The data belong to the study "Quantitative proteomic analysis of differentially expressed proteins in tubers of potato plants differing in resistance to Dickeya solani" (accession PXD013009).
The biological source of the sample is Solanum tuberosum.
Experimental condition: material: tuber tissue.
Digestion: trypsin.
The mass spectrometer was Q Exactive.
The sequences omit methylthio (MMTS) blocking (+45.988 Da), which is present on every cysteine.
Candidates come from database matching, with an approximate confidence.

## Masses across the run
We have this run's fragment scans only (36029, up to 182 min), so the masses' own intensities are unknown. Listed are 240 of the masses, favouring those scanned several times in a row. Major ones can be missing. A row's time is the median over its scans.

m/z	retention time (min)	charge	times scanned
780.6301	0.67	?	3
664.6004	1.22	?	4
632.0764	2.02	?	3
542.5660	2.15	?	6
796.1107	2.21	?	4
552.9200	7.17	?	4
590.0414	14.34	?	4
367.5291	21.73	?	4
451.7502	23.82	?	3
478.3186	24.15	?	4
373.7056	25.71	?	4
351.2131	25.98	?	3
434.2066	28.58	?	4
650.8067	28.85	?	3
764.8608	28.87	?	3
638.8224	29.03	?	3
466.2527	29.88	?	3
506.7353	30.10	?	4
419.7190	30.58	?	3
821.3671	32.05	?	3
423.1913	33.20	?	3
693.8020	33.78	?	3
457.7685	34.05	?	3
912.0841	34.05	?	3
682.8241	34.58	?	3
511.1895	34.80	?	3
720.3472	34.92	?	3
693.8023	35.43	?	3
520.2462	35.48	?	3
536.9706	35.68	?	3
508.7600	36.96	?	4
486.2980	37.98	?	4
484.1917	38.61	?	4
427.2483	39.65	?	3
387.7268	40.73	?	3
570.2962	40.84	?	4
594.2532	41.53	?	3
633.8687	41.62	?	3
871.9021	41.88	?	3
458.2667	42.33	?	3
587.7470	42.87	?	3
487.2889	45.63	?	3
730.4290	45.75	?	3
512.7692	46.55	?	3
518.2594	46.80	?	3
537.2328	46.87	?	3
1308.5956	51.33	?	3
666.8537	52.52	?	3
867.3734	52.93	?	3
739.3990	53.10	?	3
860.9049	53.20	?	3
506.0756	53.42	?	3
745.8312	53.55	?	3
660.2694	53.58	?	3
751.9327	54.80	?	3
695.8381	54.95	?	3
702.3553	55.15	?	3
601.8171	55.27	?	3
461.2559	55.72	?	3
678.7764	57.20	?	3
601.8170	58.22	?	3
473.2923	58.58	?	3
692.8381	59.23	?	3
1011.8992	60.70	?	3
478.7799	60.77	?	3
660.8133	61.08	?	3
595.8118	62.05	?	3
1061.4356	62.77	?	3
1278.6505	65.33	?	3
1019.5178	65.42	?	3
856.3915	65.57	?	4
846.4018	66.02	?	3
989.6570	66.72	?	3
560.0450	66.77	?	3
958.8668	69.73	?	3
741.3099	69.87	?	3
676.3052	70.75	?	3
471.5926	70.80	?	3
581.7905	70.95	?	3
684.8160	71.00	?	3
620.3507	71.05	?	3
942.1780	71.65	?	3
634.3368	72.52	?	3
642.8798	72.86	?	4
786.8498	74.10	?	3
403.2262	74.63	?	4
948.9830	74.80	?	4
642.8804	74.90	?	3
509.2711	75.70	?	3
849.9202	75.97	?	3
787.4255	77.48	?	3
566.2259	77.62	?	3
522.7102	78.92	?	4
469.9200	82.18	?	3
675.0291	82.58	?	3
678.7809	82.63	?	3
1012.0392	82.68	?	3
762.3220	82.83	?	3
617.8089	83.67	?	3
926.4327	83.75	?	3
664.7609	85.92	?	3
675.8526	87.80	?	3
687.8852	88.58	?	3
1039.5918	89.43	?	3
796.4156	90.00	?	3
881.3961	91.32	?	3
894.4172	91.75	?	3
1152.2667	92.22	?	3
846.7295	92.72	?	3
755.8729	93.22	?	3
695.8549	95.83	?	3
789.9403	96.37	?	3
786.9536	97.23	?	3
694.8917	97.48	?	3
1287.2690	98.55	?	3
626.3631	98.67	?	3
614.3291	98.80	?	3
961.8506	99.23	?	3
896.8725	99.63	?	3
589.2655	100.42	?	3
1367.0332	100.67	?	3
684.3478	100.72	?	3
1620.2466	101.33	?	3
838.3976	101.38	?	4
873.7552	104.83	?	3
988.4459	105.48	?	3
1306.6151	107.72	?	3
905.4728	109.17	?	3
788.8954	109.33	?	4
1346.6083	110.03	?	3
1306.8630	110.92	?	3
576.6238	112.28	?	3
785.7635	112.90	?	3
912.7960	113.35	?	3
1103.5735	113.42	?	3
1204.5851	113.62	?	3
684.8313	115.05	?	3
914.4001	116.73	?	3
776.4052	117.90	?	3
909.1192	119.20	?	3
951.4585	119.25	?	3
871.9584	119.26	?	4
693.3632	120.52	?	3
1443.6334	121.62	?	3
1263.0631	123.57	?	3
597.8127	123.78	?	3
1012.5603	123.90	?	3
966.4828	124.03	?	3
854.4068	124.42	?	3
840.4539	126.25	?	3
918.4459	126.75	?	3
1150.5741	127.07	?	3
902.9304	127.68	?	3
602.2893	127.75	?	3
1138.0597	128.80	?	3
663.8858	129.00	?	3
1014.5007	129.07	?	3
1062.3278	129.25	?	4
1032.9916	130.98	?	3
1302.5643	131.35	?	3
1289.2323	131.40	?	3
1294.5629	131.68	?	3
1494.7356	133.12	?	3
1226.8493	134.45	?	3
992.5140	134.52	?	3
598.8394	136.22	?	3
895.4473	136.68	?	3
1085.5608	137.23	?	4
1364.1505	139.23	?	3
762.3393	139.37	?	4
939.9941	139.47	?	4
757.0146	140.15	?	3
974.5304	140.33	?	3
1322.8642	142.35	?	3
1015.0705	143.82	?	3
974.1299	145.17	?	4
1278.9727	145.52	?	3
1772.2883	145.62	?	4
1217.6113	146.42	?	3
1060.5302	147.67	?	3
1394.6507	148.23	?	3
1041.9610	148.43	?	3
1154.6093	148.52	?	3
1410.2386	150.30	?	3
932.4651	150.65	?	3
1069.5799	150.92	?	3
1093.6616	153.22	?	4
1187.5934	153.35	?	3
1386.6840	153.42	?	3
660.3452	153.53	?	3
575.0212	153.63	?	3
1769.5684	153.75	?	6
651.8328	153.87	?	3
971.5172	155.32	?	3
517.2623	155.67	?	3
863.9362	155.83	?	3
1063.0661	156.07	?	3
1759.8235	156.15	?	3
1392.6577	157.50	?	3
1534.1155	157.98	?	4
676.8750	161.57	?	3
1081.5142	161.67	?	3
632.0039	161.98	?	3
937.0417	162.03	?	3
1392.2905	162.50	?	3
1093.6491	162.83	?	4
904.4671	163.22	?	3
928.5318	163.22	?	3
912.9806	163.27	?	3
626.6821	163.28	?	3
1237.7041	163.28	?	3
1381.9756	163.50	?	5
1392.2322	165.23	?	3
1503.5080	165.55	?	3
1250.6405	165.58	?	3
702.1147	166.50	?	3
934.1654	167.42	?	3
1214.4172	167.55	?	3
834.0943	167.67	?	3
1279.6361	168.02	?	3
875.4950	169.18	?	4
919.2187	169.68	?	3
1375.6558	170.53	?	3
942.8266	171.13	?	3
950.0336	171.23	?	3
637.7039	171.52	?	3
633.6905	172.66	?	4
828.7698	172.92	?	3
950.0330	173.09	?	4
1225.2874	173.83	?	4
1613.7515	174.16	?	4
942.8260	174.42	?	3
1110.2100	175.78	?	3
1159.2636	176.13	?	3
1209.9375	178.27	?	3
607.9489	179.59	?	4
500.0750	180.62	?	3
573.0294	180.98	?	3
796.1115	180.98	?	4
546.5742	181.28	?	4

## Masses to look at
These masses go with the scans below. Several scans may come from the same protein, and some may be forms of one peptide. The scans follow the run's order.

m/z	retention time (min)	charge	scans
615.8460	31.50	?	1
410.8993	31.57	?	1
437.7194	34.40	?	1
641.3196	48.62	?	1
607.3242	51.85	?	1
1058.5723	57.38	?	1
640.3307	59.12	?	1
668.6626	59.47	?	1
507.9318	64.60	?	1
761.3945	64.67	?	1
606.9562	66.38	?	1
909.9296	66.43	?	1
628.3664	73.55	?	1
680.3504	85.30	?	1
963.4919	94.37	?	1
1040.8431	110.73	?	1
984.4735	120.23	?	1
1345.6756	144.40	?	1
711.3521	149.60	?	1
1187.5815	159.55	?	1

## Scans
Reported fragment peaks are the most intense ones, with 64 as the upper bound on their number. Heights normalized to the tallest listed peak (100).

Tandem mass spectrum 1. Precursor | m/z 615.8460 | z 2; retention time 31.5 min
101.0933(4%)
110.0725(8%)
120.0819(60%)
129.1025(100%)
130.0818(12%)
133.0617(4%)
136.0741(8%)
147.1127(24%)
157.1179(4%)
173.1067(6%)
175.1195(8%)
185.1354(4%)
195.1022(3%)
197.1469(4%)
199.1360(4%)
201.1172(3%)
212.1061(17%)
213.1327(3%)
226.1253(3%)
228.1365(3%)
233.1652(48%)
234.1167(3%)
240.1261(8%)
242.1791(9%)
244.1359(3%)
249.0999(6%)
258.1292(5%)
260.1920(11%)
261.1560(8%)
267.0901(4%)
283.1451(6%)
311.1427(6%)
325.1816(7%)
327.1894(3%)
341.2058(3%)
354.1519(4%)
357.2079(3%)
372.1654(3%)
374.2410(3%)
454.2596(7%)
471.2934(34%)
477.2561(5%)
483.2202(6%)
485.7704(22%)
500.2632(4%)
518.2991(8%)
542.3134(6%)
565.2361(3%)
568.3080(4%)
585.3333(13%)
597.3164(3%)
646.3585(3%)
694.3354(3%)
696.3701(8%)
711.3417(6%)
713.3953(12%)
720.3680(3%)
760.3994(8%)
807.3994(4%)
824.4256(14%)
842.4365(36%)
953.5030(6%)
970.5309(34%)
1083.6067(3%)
Peaks accounted for:
m/z 147.1127: y1
m/z 260.1920: y2
m/z 374.2410: y3
m/z 471.2934: y4
m/z 585.3333: y5
m/z 713.3953: y6
m/z 842.4365: y7
m/z 970.5309: y8
m/z 485.7704: y8++
m/z 1083.6067: y9
m/z 542.3134: y9++
m/z 261.1560: b2
m/z 518.2991: b4
m/z 646.3585: b5
m/z 760.3994: b6
m/z 129.1025: y1-H2O
m/z 357.2079: y3-NH3
m/z 454.2596: y4-NH3
m/z 568.3080: y5-NH3
m/z 696.3701: y6-NH3
m/z 824.4256: y7-H2O
m/z 477.2561: y8-NH3++
m/z 233.1652: a2
m/z 228.1365: internal NI
m/z 120.0819: immonium F
Putative IDs: {"FLKEQNPNIK": 0.99}
From: Cysteine synthase, chloroplastic/chromoplastic (O81155)

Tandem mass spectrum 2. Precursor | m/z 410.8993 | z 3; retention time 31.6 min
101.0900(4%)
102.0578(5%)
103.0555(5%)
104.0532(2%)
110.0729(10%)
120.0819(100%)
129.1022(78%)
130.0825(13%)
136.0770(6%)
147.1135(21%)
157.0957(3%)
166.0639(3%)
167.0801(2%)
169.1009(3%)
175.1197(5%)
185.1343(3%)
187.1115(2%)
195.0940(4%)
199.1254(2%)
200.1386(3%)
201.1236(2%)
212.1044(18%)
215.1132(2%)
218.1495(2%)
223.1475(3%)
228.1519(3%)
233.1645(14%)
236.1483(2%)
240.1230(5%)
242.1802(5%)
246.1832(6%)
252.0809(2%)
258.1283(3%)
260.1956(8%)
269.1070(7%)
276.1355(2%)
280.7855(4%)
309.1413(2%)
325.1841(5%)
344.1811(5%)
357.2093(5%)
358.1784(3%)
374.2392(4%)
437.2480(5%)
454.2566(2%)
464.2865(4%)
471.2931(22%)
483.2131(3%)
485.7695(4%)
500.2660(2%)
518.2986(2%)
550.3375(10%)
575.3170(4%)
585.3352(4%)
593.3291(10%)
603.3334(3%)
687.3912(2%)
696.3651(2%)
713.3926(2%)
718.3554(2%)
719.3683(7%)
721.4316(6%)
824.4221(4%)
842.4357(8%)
Same neutral mass as scan 1, at another charge and at about the same time. Recurring here: scan 1's y1, y2, y3, y4, y5, y6, y7 and y8++.
Peaks accounted for:
m/z 147.1135: y1
m/z 260.1956: y2
m/z 374.2392: y3
m/z 471.2931: y4
m/z 236.1483: y4++
m/z 585.3352: y5
m/z 713.3926: y6
m/z 842.4357: y7
m/z 485.7695: y8++
m/z 518.2986: b4
m/z 129.1022: y1-H2O
m/z 357.2093: y3-NH3
m/z 696.3651: y6-NH3
m/z 824.4221: y7-H2O
m/z 233.1645: a2
m/z 212.1044: internal NP
m/z 325.1841: internal PNI
m/z 120.0819: immonium F
Putative IDs: {"FLKEQNPNIK": 0.99}
From: Cysteine synthase, chloroplastic/chromoplastic (O81155)

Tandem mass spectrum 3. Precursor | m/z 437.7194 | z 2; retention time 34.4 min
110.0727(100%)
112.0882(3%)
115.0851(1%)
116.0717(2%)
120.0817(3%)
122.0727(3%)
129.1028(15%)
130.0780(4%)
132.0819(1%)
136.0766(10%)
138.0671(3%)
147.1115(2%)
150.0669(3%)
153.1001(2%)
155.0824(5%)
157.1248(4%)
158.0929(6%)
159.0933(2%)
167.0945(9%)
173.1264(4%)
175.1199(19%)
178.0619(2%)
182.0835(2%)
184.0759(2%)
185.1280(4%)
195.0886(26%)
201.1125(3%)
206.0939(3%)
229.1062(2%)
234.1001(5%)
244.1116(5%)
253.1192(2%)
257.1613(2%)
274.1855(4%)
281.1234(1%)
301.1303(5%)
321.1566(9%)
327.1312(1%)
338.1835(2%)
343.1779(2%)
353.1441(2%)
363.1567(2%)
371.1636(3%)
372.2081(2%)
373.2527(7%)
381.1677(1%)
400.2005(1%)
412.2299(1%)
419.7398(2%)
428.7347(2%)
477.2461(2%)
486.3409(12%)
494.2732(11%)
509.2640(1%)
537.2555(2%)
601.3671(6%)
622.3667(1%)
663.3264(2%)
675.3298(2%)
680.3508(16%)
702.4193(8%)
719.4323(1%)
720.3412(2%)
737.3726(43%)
Peaks accounted for:
m/z 175.1199: y1
m/z 338.1835: y2
m/z 494.2732: y4
m/z 680.3508: y5
m/z 737.3726: y6
m/z 195.0886: b2
m/z 381.1677: b3
m/z 537.2555: b5
m/z 158.0929: y1-NH3
m/z 321.1566: y2-NH3
m/z 477.2461: y4-NH3
m/z 663.3264: y5-NH3
m/z 720.3412: y6-NH3
m/z 363.1567: b3-H2O
m/z 167.0945: a2
m/z 509.2640: a5
m/z 301.1303: internal GWG
m/z 343.1779: internal WGV
m/z 400.2005: internal GWGV
m/z 110.0727: immonium H
m/z 112.0882: immonium R-NH3
m/z 136.0766: immonium Y
m/z 159.0933: immonium W
Putative IDs: {"HGWGVYR": 0.99}
From: N-carbamoylputrescine amidase (CPA, Q3HVN1)

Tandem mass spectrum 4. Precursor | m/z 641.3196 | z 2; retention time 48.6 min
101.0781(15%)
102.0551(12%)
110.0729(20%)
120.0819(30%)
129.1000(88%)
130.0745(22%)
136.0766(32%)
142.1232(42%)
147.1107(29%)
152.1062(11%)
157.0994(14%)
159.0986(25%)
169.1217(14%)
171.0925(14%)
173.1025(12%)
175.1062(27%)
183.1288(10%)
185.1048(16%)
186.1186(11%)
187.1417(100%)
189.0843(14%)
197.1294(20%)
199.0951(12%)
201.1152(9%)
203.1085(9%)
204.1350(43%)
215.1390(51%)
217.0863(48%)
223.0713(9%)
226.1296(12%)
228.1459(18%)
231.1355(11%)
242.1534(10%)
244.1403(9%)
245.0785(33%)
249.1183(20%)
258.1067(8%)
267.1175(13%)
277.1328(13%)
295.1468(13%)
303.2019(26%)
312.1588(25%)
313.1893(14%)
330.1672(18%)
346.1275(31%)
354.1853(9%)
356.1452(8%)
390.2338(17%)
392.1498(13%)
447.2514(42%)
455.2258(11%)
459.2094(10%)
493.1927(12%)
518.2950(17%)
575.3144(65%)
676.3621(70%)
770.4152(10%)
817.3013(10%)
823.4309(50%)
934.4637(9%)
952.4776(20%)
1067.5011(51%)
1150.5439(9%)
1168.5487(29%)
Peaks accounted for:
m/z 147.1107: y1
m/z 204.1350: y2
m/z 303.2019: y3
m/z 390.2338: y4
m/z 447.2514: y5
m/z 518.2950: y6
m/z 575.3144: y7
m/z 676.3621: y8
m/z 823.4309: y9
m/z 952.4776: y10
m/z 1067.5011: y11
m/z 1168.5487: y12
m/z 215.1390: b2
m/z 330.1672: b3
m/z 459.2094: b4
m/z 934.4637: y10-H2O
m/z 1150.5439: y12-H2O
m/z 197.1294: b2-H2O
m/z 312.1588: b3-H2O
m/z 187.1417: a2
m/z 245.0785: internal DE
m/z 346.1275: internal TDE
m/z 493.1927: internal TDEF
m/z 102.0551: immonium E
m/z 120.0819: immonium F
Putative IDs: {"ITDEFTGAGSVGK": 0.99}
From: a variant or close relative of ATP synthase subunit beta (LOC102584460, M1A5X1)

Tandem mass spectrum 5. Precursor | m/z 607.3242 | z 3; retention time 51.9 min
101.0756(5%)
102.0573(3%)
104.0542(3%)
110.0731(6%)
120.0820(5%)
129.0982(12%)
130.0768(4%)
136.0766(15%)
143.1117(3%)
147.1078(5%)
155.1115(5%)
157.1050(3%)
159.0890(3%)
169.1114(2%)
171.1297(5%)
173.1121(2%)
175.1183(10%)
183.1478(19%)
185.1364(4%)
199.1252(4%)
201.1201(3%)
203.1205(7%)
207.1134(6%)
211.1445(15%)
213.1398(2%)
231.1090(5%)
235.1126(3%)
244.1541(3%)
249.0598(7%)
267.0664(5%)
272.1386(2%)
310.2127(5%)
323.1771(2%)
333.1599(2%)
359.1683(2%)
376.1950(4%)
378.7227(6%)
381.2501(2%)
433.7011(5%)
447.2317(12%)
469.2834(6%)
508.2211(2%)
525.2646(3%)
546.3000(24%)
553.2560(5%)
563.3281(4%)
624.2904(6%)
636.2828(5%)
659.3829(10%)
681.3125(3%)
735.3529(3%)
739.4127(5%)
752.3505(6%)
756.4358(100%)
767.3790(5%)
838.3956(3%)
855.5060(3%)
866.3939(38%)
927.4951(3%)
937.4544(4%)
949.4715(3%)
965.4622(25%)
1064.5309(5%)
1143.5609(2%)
Peaks accounted for:
m/z 175.1183: y1
m/z 376.1950: y3
m/z 447.2317: y4
m/z 546.3000: y5
m/z 659.3829: y6
m/z 756.4358: y7
m/z 378.7227: y7++
m/z 855.5060: y8
m/z 553.2560: b5
m/z 624.2904: b6
m/z 681.3125: b7
m/z 752.3505: b8
m/z 866.3939: b9
m/z 433.7011: b9++
m/z 965.4622: b10
m/z 1064.5309: b11
m/z 272.1386: y2-NH3
m/z 739.4127: y7-NH3
m/z 203.1205: a2
m/z 838.3956: a9
m/z 183.1478: internal PL-CO
m/z 211.1445: internal PL
m/z 310.2127: internal VPL
m/z 381.2501: internal PLVA
m/z 104.0542: immonium M
m/z 110.0731: immonium H
Putative IDs: {"VMQGHAGANVVPLVASNR": 0.99}
From: N-carbamoylputrescine amidase (CPA, Q3HVN1)

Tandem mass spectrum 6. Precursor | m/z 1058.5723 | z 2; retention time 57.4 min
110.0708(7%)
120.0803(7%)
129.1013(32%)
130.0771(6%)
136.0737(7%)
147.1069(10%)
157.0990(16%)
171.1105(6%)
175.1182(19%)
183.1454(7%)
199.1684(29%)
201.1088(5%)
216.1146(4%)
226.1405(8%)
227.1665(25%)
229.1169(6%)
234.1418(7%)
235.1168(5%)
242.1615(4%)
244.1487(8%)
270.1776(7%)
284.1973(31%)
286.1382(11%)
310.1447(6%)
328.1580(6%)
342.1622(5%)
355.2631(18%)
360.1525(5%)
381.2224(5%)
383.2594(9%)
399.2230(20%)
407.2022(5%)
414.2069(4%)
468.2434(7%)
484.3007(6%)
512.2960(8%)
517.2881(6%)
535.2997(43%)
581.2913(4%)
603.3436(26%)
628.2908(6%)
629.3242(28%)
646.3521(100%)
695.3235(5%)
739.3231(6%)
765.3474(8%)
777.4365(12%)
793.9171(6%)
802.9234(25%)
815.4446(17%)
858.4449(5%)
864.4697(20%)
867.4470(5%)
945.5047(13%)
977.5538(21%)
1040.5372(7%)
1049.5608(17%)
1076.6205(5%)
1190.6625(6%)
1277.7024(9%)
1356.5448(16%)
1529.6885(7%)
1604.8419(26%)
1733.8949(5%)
Peaks accounted for:
m/z 381.2224: y3
m/z 535.2997: y5
m/z 777.4365: y8
m/z 864.4697: y9
m/z 977.5538: y10
m/z 1076.6205: y11
m/z 1190.6625: y12
m/z 1277.7024: y13
m/z 1604.8419: y16
m/z 802.9234: y16++
m/z 1733.8949: y17
m/z 867.4470: y17++
m/z 284.1973: b3
m/z 1040.5372: b10
m/z 129.1013: y1-H2O
m/z 793.9171: y16-H2O++
m/z 858.4449: y17-H2O++
m/z 1049.5608: p-H2O++
m/z 286.1382: internal GVE
m/z 399.2230: internal IGVE
m/z 628.2908: internal PTESNV
m/z 110.0708: immonium H
Putative IDs: {"IIGVEPTESNVLSGGKPGPHK": 0.99}
From: Cysteine synthase, chloroplastic/chromoplastic (O81155)

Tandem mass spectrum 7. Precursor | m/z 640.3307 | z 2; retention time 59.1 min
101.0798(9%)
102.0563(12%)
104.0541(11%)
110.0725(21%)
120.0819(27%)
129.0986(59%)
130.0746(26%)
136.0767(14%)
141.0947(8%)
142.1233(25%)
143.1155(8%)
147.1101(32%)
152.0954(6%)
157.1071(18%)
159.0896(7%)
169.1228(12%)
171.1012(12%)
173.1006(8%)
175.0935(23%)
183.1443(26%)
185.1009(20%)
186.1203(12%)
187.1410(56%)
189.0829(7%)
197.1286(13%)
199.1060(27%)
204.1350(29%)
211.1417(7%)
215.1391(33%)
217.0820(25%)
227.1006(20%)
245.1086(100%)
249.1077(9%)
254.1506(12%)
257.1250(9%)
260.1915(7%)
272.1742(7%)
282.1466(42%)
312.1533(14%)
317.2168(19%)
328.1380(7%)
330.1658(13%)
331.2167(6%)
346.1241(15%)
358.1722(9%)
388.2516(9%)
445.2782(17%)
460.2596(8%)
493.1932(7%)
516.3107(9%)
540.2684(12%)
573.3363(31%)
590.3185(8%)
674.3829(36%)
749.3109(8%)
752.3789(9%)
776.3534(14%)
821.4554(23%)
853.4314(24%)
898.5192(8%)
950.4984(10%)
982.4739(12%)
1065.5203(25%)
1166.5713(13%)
Peaks accounted for:
m/z 147.1101: y1
m/z 204.1350: y2
m/z 317.2168: y3
m/z 388.2516: y4
m/z 445.2782: y5
m/z 516.3107: y6
m/z 573.3363: y7
m/z 674.3829: y8
m/z 821.4554: y9
m/z 950.4984: y10
m/z 1065.5203: y11
m/z 1166.5713: y12
m/z 215.1391: b2
m/z 330.1658: b3
m/z 197.1286: b2-H2O
m/z 312.1533: b3-H2O
m/z 187.1410: a2
m/z 257.1250: internal GAGA
m/z 346.1241: internal TDE
m/z 493.1932: internal TDEF
m/z 102.0563: immonium E
m/z 120.0819: immonium F
Putative IDs: {"ITDEFTGAGAIGK": 0.99}
From: ATP synthase subunit beta (LOC102584460, M1A5X1)

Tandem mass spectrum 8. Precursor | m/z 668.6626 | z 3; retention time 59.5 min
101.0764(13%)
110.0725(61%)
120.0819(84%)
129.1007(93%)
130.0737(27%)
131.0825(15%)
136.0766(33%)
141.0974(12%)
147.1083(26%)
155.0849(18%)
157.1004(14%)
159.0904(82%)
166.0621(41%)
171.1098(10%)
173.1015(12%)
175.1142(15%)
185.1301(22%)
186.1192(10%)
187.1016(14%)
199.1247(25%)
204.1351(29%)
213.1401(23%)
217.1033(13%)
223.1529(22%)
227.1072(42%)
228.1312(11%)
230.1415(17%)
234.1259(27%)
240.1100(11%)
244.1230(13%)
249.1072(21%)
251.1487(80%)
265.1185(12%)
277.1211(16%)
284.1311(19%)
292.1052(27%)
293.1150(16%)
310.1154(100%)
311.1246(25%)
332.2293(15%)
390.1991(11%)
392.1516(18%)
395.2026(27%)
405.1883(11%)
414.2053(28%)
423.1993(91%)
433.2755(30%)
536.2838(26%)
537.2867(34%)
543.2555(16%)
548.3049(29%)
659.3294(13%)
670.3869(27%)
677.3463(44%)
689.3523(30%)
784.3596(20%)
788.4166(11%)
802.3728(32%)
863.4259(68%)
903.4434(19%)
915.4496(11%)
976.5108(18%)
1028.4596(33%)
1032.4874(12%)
Peaks accounted for:
m/z 204.1351: y2
m/z 332.2293: y3
m/z 433.2755: y4
m/z 548.3049: y5
m/z 677.3463: y6
m/z 863.4259: y7
m/z 976.5108: y8
m/z 251.1487: b2
m/z 543.2555: b4
m/z 802.3728: b7
m/z 1028.4596: b9
m/z 129.1007: y1-H2O
m/z 659.3294: y6-H2O
m/z 784.3596: b7-H2O
m/z 223.1529: a2
m/z 110.0725: immonium H
m/z 136.0766: immonium Y
m/z 159.0904: immonium W
Putative IDs: {"IHYETTGPEIWEDTKGK": 0.99}
From: Cysteine synthase, chloroplastic/chromoplastic (O81155)

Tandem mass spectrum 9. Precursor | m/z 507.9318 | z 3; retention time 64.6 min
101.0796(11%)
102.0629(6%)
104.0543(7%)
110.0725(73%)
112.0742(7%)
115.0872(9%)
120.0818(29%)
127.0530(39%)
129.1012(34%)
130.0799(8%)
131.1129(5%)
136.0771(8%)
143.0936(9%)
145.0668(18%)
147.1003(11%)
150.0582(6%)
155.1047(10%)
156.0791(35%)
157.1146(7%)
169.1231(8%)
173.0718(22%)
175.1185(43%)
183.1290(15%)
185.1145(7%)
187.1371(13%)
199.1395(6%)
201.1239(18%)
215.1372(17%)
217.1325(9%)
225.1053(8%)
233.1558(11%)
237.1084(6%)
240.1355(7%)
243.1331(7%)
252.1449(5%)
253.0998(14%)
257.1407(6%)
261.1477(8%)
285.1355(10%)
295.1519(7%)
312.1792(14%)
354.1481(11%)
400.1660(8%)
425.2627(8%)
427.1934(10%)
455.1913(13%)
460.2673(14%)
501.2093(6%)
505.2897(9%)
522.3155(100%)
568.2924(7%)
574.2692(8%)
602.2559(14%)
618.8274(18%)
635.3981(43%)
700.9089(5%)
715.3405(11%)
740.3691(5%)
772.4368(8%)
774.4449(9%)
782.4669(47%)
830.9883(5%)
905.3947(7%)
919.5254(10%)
Peaks accounted for:
m/z 175.1185: y1
m/z 312.1792: y2
m/z 425.2627: y3
m/z 522.3155: y4
m/z 635.3981: y5
m/z 782.4669: y6
m/z 919.5254: y7
m/z 460.2673: y7++
m/z 618.8274: y10++
m/z 295.1519: y2-NH3
m/z 505.2897: y4-NH3
m/z 215.1372: internal IT
m/z 257.1407: internal HF-CO
m/z 285.1355: internal HF
m/z 455.1913: internal TTDH
m/z 501.2093: internal TDHF
m/z 110.0725: immonium H
m/z 120.0818: immonium F
Putative IDs: {"GDITTDHFLPIHR": 0.99}
From: a variant or close relative of ATP synthase subunit beta (LOC102584460, M1A5X1)

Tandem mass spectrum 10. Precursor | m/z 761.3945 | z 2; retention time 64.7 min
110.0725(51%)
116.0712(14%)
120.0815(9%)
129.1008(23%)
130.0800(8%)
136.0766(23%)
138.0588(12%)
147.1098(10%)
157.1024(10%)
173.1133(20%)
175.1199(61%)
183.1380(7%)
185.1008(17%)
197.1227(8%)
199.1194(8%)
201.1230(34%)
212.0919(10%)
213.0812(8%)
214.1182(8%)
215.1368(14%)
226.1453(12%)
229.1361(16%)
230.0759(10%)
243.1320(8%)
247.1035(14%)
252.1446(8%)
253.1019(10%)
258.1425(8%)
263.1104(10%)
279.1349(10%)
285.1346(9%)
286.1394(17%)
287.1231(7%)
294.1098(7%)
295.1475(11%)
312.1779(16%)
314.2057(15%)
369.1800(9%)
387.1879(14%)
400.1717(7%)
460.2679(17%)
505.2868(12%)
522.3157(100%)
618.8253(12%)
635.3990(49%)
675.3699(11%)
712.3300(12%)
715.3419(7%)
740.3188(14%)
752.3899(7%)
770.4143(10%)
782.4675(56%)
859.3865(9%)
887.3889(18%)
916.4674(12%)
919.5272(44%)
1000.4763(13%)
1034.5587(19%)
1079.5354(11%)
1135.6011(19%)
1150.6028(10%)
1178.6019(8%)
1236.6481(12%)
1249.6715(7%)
The same neutral mass as scan 9, at another charge and at about the same time. Shared peaks include scan 9's y1, y2, y4, y5, y6, y7, y7++ and y10++.
Peaks accounted for:
m/z 175.1199: y1
m/z 312.1779: y2
m/z 522.3157: y4
m/z 635.3990: y5
m/z 782.4675: y6
m/z 919.5272: y7
m/z 460.2679: y7++
m/z 1034.5587: y8
m/z 1135.6011: y9
m/z 1236.6481: y10
m/z 618.8253: y10++
m/z 675.3699: y11++
m/z 286.1394: b3
m/z 387.1879: b4
m/z 740.3188: b7
m/z 887.3889: b8
m/z 1000.4763: b9
m/z 505.2868: y4-NH3
m/z 369.1800: b4-H2O
m/z 258.1425: a3
m/z 712.3300: a7
m/z 752.3899: p-H2O++
m/z 215.1368: internal IT
m/z 285.1346: internal HF
m/z 110.0725: immonium H
m/z 120.0815: immonium F
Putative IDs: {"GDITTDHFLPIHR": 0.99}
From: a variant or close relative of ATP synthase subunit beta (LOC102584460, M1A5X1)

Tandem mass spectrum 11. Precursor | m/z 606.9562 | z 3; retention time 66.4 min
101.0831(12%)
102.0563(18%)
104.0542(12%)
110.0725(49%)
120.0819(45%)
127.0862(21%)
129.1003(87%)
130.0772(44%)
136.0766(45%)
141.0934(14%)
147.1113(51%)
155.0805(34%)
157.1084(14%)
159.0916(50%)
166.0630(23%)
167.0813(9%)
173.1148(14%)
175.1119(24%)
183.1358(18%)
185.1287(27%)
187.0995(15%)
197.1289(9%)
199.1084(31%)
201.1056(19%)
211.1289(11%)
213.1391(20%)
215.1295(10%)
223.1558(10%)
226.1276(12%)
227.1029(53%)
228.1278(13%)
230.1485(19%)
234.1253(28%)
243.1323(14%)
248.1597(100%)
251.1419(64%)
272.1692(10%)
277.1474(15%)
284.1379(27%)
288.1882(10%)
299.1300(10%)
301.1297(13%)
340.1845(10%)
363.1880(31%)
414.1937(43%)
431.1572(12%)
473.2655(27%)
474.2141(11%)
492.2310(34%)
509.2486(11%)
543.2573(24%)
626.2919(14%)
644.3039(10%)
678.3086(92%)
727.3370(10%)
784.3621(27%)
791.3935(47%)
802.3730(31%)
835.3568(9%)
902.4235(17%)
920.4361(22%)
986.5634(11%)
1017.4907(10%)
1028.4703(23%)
Compared with scan 8, this peptide measures about 185.12 Da lighter. Shared peaks include scan 8's b4, b7 and b9. Moved by the same mass: that scan's y3 to 147.1113 (y1 here), y4 to 248.1597 (y2 here), y5 to 363.1880 (y3 here), y6 to 492.2310 (y4 here), y7 to 678.3086 (y5 here).
Peaks accounted for:
m/z 147.1113: y1
m/z 248.1597: y2
m/z 363.1880: y3
m/z 492.2310: y4
m/z 678.3086: y5
m/z 791.3935: y6
m/z 920.4361: y7
m/z 1017.4907: y8
m/z 509.2486: y8++
m/z 543.2573: b4
m/z 644.3039: b5
m/z 802.3730: b7
m/z 1028.4703: b9
m/z 230.1485: y2-H2O
m/z 474.2141: y4-H2O
m/z 902.4235: y7-H2O
m/z 626.2919: b5-H2O
m/z 727.3370: b6-H2O
m/z 784.3621: b7-H2O
m/z 223.1558: a2
m/z 127.0862: internal GP-CO
m/z 155.0805: internal GP
m/z 199.1084: internal PE-CO
m/z 227.1029: internal PE
m/z 243.1323: internal EI
m/z 301.1297: internal HY
m/z 340.1845: internal PEI
m/z 431.1572: internal WED
m/z 102.0563: immonium E
m/z 110.0725: immonium H
m/z 136.0766: immonium Y
m/z 159.0916: immonium W
Putative IDs: {"IHYETTGPEIWEDTK": 0.99}
From: Cysteine synthase, chloroplastic/chromoplastic (O81155)

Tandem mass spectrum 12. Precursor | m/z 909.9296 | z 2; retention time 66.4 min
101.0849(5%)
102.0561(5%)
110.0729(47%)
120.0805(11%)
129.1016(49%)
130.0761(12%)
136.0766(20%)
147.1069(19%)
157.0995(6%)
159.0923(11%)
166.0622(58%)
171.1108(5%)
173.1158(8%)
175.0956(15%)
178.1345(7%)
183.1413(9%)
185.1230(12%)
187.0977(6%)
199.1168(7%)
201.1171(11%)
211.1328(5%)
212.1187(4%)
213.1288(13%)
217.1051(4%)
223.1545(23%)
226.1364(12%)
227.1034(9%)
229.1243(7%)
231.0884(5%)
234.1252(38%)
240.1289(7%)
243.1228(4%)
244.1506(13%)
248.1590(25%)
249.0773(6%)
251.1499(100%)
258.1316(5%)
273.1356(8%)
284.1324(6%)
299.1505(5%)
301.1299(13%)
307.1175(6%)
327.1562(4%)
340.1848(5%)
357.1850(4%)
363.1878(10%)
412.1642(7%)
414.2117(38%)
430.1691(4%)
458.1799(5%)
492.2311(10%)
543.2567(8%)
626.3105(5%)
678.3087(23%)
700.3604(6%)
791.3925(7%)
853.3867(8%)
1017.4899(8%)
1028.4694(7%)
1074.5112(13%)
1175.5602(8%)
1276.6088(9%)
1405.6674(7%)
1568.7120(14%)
The same neutral mass as scan 11, at another charge and at about the same time. The peaks in common include that scan's b4, b9, y2, y3, y4, y5, y6 and y8.
Peaks accounted for:
m/z 248.1590: y2
m/z 363.1878: y3
m/z 492.2311: y4
m/z 678.3087: y5
m/z 791.3925: y6
m/z 1017.4899: y8
m/z 1074.5112: y9
m/z 1175.5602: y10
m/z 1276.6088: y11
m/z 1568.7120: y13
m/z 853.3867: y14++
m/z 251.1499: b2
m/z 414.2117: b3
m/z 543.2567: b4
m/z 1028.4694: b9
m/z 129.1016: y1-H2O
m/z 223.1545: a2
m/z 227.1034: internal PE
m/z 273.1356: internal HY-CO
m/z 301.1299: internal HY
m/z 340.1848: internal PEI
m/z 412.1642: internal HYE-H2O
m/z 430.1691: internal HYE
m/z 102.0561: immonium E
m/z 110.0729: immonium H
m/z 136.0766: immonium Y
m/z 159.0923: immonium W
Putative IDs: {"IHYETTGPEIWEDTK": 0.99}
From: Cysteine synthase, chloroplastic/chromoplastic (O81155)

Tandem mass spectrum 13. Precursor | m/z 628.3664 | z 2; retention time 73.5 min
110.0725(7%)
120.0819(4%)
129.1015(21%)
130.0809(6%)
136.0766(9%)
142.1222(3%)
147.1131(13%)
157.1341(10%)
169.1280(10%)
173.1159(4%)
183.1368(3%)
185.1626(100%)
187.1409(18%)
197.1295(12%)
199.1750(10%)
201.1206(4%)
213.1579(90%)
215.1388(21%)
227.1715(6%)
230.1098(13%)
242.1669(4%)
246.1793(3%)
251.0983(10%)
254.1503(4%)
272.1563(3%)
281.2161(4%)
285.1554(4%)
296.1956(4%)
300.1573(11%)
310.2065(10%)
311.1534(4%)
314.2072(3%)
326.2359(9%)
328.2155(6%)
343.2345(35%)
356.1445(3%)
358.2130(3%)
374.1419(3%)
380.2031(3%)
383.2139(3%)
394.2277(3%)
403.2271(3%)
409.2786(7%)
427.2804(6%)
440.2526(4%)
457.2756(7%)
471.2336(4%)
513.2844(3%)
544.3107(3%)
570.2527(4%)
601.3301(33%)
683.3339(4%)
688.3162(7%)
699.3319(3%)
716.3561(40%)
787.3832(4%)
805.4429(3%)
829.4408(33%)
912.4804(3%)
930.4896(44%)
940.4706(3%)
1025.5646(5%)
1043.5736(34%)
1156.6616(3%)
Peaks accounted for:
m/z 147.1131: y1
m/z 246.1793: y2
m/z 343.2345: y3
m/z 457.2756: y4
m/z 544.3107: y5
m/z 601.3301: y6
m/z 716.3561: y7
m/z 829.4408: y8
m/z 930.4896: y9
m/z 1043.5736: y10
m/z 1156.6616: y11
m/z 213.1579: b2
m/z 129.1015: y1-H2O
m/z 440.2526: y4-NH3
m/z 699.3319: y7-NH3
m/z 912.4804: y9-H2O
m/z 1025.5646: y10-H2O
m/z 513.2844: y10-H2O++
m/z 409.2786: b4-H2O
m/z 185.1626: a2
m/z 197.1295: internal PV
m/z 215.1388: internal LT
Putative IDs: {"VLLTLDGSNPVK": 0.99}
From: N-carbamoylputrescine amidase (CPA, Q3HVN1)

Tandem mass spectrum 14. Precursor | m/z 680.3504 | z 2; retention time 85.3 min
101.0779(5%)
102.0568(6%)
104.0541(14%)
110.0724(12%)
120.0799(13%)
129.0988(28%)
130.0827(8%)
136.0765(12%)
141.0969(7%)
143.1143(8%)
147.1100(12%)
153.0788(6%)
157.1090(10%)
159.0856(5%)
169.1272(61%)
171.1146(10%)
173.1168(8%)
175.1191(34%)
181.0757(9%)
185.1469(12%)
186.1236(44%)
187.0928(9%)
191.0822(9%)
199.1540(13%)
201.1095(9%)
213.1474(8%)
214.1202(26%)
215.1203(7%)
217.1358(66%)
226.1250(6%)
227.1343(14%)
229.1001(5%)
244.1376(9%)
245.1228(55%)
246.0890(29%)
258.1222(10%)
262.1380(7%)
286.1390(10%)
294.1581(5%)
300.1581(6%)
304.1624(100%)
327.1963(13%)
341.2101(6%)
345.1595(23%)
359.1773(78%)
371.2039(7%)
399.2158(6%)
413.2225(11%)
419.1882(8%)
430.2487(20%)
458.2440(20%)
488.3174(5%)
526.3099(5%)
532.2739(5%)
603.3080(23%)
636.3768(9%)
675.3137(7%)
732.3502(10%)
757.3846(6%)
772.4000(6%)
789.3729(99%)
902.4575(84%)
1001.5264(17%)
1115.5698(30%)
Peaks accounted for:
m/z 175.1191: y1
m/z 304.1624: y2
m/z 419.1882: y3
m/z 532.2739: y4
m/z 603.3080: y5
m/z 732.3502: y6
m/z 789.3729: y7
m/z 902.4575: y8
m/z 1001.5264: y9
m/z 1115.5698: y10
m/z 359.1773: b3
m/z 458.2440: b4
m/z 757.3846: b7
m/z 157.1090: y1-H2O
m/z 217.1358: a2
m/z 430.2487: a4
m/z 171.1146: internal IG
m/z 186.1236: internal NV-CO
m/z 214.1202: internal NV
m/z 246.0890: internal MN
m/z 300.1581: internal IGE
m/z 345.1595: internal MNV
m/z 104.0541: immonium M
Putative IDs: {"IMNVIGEAIDER": 0.99}
From: ATP synthase subunit beta (LOC102584460, M1A5X1)

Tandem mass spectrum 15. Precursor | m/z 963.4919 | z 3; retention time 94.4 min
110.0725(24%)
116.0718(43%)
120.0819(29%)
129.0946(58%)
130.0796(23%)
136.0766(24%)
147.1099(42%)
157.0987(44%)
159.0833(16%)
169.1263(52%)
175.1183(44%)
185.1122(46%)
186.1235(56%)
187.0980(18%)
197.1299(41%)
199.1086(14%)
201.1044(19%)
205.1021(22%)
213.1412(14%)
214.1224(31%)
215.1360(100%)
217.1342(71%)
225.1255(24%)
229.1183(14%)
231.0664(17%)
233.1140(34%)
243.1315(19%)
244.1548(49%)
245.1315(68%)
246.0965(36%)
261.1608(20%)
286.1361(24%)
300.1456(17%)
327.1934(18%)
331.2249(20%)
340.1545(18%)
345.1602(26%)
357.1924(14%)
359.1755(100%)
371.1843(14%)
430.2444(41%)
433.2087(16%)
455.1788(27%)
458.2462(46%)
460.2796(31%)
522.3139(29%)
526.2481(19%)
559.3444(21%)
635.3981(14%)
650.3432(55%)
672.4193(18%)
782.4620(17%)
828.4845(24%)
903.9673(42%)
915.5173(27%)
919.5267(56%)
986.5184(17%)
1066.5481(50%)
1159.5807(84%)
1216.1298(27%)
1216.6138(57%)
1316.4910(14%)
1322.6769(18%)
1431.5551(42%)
Relative to scan 10, this peptide measures about 1366.68 Da heavier. Recurring here: scan 10's y1, y4, y5, y6 and y7.
Peaks accounted for:
m/z 175.1183: y1
m/z 522.3139: y4
m/z 635.3981: y5
m/z 782.4620: y6
m/z 919.5267: y7
m/z 903.9673: y15++
m/z 1066.5481: y18++
m/z 1159.5807: y20++
m/z 1216.1298: y21++
m/z 1322.6769: y23++
m/z 245.1315: b2
m/z 359.1755: b3
m/z 458.2462: b4
m/z 217.1342: a2
m/z 345.1602: internal MNV
m/z 110.0725: immonium H
m/z 120.0819: immonium F
Putative IDs: {"IMNVIGEPIDERGDITTDHFLPIHR": 0.90}
From: a variant or close relative of ATP synthase subunit beta (LOC102584460, M1A5X1)

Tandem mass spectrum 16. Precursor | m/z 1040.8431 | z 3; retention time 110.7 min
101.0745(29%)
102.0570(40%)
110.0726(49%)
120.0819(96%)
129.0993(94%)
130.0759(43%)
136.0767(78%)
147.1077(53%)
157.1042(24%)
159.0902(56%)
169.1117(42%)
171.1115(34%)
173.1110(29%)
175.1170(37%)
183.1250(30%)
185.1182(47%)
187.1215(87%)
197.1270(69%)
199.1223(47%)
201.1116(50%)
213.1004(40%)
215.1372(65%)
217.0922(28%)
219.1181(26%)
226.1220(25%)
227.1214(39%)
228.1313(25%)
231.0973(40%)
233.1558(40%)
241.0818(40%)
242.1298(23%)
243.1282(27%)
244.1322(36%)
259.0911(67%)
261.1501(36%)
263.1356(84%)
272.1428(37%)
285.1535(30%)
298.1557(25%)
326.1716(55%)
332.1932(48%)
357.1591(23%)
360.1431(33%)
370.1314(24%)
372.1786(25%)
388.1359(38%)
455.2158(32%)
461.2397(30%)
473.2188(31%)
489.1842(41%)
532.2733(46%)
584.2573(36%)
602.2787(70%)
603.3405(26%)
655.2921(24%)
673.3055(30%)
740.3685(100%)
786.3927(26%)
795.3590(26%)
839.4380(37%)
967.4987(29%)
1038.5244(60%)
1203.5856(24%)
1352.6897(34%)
Peaks accounted for:
m/z 332.1932: y3
m/z 461.2397: y4
m/z 532.2733: y5
m/z 740.3685: y7
m/z 839.4380: y8
m/z 967.4987: y9
m/z 1038.5244: y10
m/z 1352.6897: y13
m/z 1203.5856: y23++
m/z 215.1372: b2
m/z 473.2188: b4
m/z 602.2787: b5
m/z 786.3927: b7
m/z 197.1270: b2-H2O
m/z 326.1716: b3-H2O
m/z 455.2158: b4-H2O
m/z 584.2573: b5-H2O
m/z 360.1431: internal TEE
m/z 372.1786: internal EEI
m/z 388.1359: internal EEE
m/z 489.1842: internal TEEE
m/z 110.0726: immonium H
m/z 120.0819: immonium F
m/z 136.0767: immonium Y
Putative IDs: {"LTEEEIAFISESAANYSNLAQVHAAENAK": 0.90}
From: Transcription factor APFI (KY290_016145, A0ABQ7VUP2)

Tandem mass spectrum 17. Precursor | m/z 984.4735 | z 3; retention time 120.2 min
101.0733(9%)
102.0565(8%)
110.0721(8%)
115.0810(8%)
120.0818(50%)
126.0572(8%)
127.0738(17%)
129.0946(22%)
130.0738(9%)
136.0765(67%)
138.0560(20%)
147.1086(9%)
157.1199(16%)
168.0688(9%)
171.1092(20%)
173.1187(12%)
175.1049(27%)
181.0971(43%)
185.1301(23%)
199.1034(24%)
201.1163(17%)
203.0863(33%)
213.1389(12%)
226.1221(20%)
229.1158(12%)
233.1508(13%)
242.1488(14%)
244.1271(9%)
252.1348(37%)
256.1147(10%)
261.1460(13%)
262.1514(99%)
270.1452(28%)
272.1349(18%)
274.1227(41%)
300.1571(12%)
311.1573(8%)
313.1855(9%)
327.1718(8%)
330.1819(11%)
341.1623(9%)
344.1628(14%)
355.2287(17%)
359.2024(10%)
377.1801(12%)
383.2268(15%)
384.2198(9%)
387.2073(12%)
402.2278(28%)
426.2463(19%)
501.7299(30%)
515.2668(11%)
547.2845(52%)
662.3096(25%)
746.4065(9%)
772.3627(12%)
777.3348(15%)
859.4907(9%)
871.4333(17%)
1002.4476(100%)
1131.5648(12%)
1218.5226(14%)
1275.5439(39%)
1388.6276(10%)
Peaks accounted for:
m/z 262.1514: y2
m/z 377.1801: y3
m/z 547.2845: y5
m/z 662.3096: y6
m/z 777.3348: y7
m/z 1002.4476: y9
m/z 501.7299: y9++
m/z 1218.5226: y11
m/z 1275.5439: y12
m/z 1388.6276: y13
m/z 203.0863: b2
m/z 274.1227: b3
m/z 387.2073: b4
m/z 515.2668: b5
m/z 772.3627: b8
m/z 871.4333: b9
m/z 256.1147: b3-H2O
m/z 185.1301: internal AL
m/z 242.1488: internal LQ
m/z 252.1348: internal PTA-H2O
m/z 270.1452: internal PTA
m/z 300.1571: internal AEV
m/z 313.1855: internal ALQ
m/z 383.2268: internal PTAI
m/z 102.0565: immonium E
m/z 120.0818: immonium F
m/z 136.0765: immonium Y
Putative IDs: {"AMALQGAEVLFYPTAIGSEPQDDGLDSR": 0.99}
From: N-carbamoylputrescine amidase (CPA, Q3HVN1)

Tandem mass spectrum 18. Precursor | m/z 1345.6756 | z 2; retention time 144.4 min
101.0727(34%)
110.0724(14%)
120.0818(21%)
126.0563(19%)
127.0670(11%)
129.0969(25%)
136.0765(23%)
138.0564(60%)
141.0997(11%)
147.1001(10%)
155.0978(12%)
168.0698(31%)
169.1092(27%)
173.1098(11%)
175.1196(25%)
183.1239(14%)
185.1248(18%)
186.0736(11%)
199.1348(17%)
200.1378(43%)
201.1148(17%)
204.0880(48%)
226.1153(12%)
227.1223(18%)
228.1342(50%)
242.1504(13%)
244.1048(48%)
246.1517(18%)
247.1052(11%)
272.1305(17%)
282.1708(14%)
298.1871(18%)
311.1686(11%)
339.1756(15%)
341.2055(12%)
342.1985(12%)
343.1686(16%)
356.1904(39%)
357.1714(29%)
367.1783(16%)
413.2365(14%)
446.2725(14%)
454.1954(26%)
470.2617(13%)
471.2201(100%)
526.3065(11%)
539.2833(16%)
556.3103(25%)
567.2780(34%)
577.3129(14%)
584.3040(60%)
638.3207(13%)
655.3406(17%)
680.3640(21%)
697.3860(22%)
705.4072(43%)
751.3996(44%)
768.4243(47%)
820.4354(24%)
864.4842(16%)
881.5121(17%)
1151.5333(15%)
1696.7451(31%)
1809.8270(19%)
Peaks accounted for:
m/z 175.1196: y1
m/z 446.2725: y4
m/z 577.3129: y5
m/z 705.4072: y6
m/z 820.4354: y7
m/z 1151.5333: y10
m/z 1696.7451: y15
m/z 1809.8270: y16
m/z 228.1342: b2
m/z 356.1904: b3
m/z 471.2201: b4
m/z 584.3040: b5
m/z 697.3860: b6
m/z 768.4243: b7
m/z 881.5121: b8
m/z 454.1954: b4-NH3
m/z 567.2780: b5-NH3
m/z 680.3640: b6-NH3
m/z 751.3996: b7-NH3
m/z 864.4842: b8-NH3
m/z 200.1378: a2
m/z 556.3103: a5
m/z 242.1504: internal LQ
m/z 413.2365: internal DIIA
m/z 470.2617: internal LQDI
Putative IDs: {"NLQDIIAILGMDELSEDDKMTVAR": 0.99}
From: ATP synthase subunit beta (LOC102584460, M1A5X1)

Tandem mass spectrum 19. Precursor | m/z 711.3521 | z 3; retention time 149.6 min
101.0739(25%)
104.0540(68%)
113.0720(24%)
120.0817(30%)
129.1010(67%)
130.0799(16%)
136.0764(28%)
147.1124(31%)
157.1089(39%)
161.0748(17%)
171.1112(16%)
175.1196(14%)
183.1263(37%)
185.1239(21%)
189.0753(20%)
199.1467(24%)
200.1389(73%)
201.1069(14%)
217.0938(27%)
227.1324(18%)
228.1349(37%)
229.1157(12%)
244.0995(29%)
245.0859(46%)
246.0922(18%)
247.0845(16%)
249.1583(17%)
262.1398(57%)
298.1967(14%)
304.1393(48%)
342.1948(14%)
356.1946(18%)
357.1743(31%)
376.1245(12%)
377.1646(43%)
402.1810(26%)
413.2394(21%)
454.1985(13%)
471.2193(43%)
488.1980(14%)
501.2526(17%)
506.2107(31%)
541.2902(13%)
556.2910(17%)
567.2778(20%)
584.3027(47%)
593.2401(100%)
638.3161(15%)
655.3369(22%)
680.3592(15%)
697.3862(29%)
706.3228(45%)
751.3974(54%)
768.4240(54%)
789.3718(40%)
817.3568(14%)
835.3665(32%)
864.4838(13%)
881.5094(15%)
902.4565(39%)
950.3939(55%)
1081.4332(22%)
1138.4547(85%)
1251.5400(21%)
Compared with scan 18, the neutral mass is about 558.30 Da lighter. The peaks in common include that scan's b2, b3, b4, b5, b6, b7 and b8. Moved by the same mass: that scan's y7 to 262.1398 (y2 here), y10 to 593.2401 (y5 here), y15 to 1138.4547 (y10 here), y16 to 1251.5400 (y11 here).
Peaks accounted for:
m/z 147.1124: y1
m/z 262.1398: y2
m/z 377.1646: y3
m/z 506.2107: y4
m/z 593.2401: y5
m/z 706.3228: y6
m/z 835.3665: y7
m/z 950.3939: y8
m/z 1081.4332: y9
m/z 1138.4547: y10
m/z 1251.5400: y11
m/z 228.1349: b2
m/z 356.1946: b3
m/z 471.2193: b4
m/z 584.3027: b5
m/z 697.3862: b6
m/z 768.4240: b7
m/z 881.5094: b8
m/z 129.1010: y1-H2O
m/z 488.1980: y4-H2O
m/z 817.3568: y7-H2O
m/z 567.2778: b5-NH3
m/z 680.3592: b6-NH3
m/z 751.3974: b7-NH3
m/z 864.4838: b8-NH3
m/z 200.1389: a2
m/z 171.1112: internal LG
m/z 229.1157: internal DI
m/z 357.1743: internal LQD
m/z 413.2394: internal DIIA
m/z 104.0540: immonium M
Putative IDs: {"NLQDIIAILGMDELSEDDK": 0.99}
From: ATP synthase subunit beta (LOC102584460, M1A5X1)

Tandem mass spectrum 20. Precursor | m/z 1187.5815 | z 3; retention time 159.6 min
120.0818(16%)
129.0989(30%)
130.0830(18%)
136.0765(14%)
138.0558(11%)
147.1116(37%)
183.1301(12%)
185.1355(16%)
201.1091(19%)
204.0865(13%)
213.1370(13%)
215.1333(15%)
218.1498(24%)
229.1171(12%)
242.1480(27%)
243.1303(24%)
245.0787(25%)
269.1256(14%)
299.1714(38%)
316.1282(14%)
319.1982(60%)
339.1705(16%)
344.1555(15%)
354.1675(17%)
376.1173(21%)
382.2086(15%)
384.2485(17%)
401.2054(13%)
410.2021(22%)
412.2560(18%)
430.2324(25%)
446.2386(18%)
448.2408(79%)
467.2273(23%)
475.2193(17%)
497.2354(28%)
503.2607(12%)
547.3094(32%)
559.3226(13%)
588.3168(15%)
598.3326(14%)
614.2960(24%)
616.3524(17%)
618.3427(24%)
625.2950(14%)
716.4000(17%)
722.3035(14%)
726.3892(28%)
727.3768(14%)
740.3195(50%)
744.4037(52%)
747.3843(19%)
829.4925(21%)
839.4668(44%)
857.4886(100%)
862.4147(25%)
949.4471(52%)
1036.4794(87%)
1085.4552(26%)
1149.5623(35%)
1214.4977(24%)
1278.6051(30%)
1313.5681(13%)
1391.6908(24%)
Peaks accounted for:
m/z 147.1116: y1
m/z 218.1498: y2
m/z 319.1982: y3
m/z 448.2408: y4
m/z 547.3094: y5
m/z 618.3427: y6
m/z 747.3843: y7
m/z 862.4147: y8
m/z 949.4471: y9
m/z 1036.4794: y10
m/z 1149.5623: y11
m/z 1278.6051: y12
m/z 1391.6908: y13
m/z 242.1480: b2
m/z 299.1714: b3
m/z 412.2560: b4
m/z 744.4037: b8
m/z 857.4886: b9
m/z 430.2324: y4-H2O
m/z 726.3892: b8-H2O
m/z 727.3768: b8-NH3
m/z 829.4925: a9
m/z 229.1171: internal LD
m/z 245.0787: internal DE
m/z 269.1256: internal PGN
m/z 376.1173: internal MDE
m/z 382.2086: internal IPGN
m/z 401.2054: internal AVET
m/z 497.2354: internal PGNLD
m/z 625.2950: internal PGNLDQ
m/z 120.0818: immonium F
Putative IDs: {"IQGIGAGFIPGNLDQDVMDEVIEISSDEAVETAK": 0.99}
From: a variant or close relative of Cysteine synthase, chloroplastic/chromoplastic (O81155)

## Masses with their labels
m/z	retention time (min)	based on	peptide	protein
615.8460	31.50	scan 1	FLKEQNPNIK	Cysteine synthase, chloroplastic/chromoplastic (O81155)
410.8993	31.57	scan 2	FLKEQNPNIK	Cysteine synthase, chloroplastic/chromoplastic (O81155)
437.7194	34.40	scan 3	HGWGVYR	CPA
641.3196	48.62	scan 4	ITDEFTGAGSVGK	a variant or close relative of ATP synthase subunit beta (M1A5X1)
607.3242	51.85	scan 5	VMQGHAGANVVPLVASNR	CPA
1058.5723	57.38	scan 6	IIGVEPTESNVLSGGKPGPHK	Cysteine synthase, chloroplastic/chromoplastic (O81155)
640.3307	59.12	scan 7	ITDEFTGAGAIGK	ATP synthase subunit beta (M1A5X1)
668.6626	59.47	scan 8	IHYETTGPEIWEDTKGK	Cysteine synthase, chloroplastic/chromoplastic (O81155)
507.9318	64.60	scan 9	GDITTDHFLPIHR	a variant or close relative of ATP synthase subunit beta (M1A5X1)
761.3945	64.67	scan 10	GDITTDHFLPIHR	a variant or close relative of ATP synthase subunit beta (M1A5X1)
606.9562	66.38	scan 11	IHYETTGPEIWEDTK	Cysteine synthase, chloroplastic/chromoplastic (O81155)
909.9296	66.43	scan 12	IHYETTGPEIWEDTK	Cysteine synthase, chloroplastic/chromoplastic (O81155)
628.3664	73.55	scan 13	VLLTLDGSNPVK	CPA
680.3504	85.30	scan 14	IMNVIGEAIDER	ATP synthase subunit beta (M1A5X1)
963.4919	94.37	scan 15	IMNVIGEPIDERGDITTDHFLPIHR	a variant or close relative of ATP synthase subunit beta (M1A5X1)
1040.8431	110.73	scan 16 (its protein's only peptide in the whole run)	LTEEEIAFISESAANYSNLAQVHAAENAK	Transcription factor APFI (A0ABQ7VUP2) (rests on one peptide)
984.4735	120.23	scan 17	AMALQGAEVLFYPTAIGSEPQDDGLDSR	CPA
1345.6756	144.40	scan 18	NLQDIIAILGMDELSEDDKMTVAR	ATP synthase subunit beta (M1A5X1)
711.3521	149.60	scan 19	NLQDIIAILGMDELSEDDK	ATP synthase subunit beta (M1A5X1)
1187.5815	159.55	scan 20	IQGIGAGFIPGNLDQDVMDEVIEISSDEAVETAK	a variant or close relative of Cysteine synthase, chloroplastic/chromoplastic (O81155)

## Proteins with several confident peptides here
- Scans 1, 2, 6, 8, 11, 12 and 20: 5 peptides of Cysteine synthase, chloroplastic/chromoplastic (O81155) or of its close relatives.
- Scans 3, 5, 13 and 17: 4 peptides of N-carbamoylputrescine amidase (CPA, Q3HVN1). These scans cover residues 168-195, 201-218, 274-280 and 289-300 of its 300 residues.
- Scans 4, 7, 9, 10, 14, 15, 18 and 19: 7 peptides of ATP synthase subunit beta (LOC102584460, M1A5X1) or of its close relatives.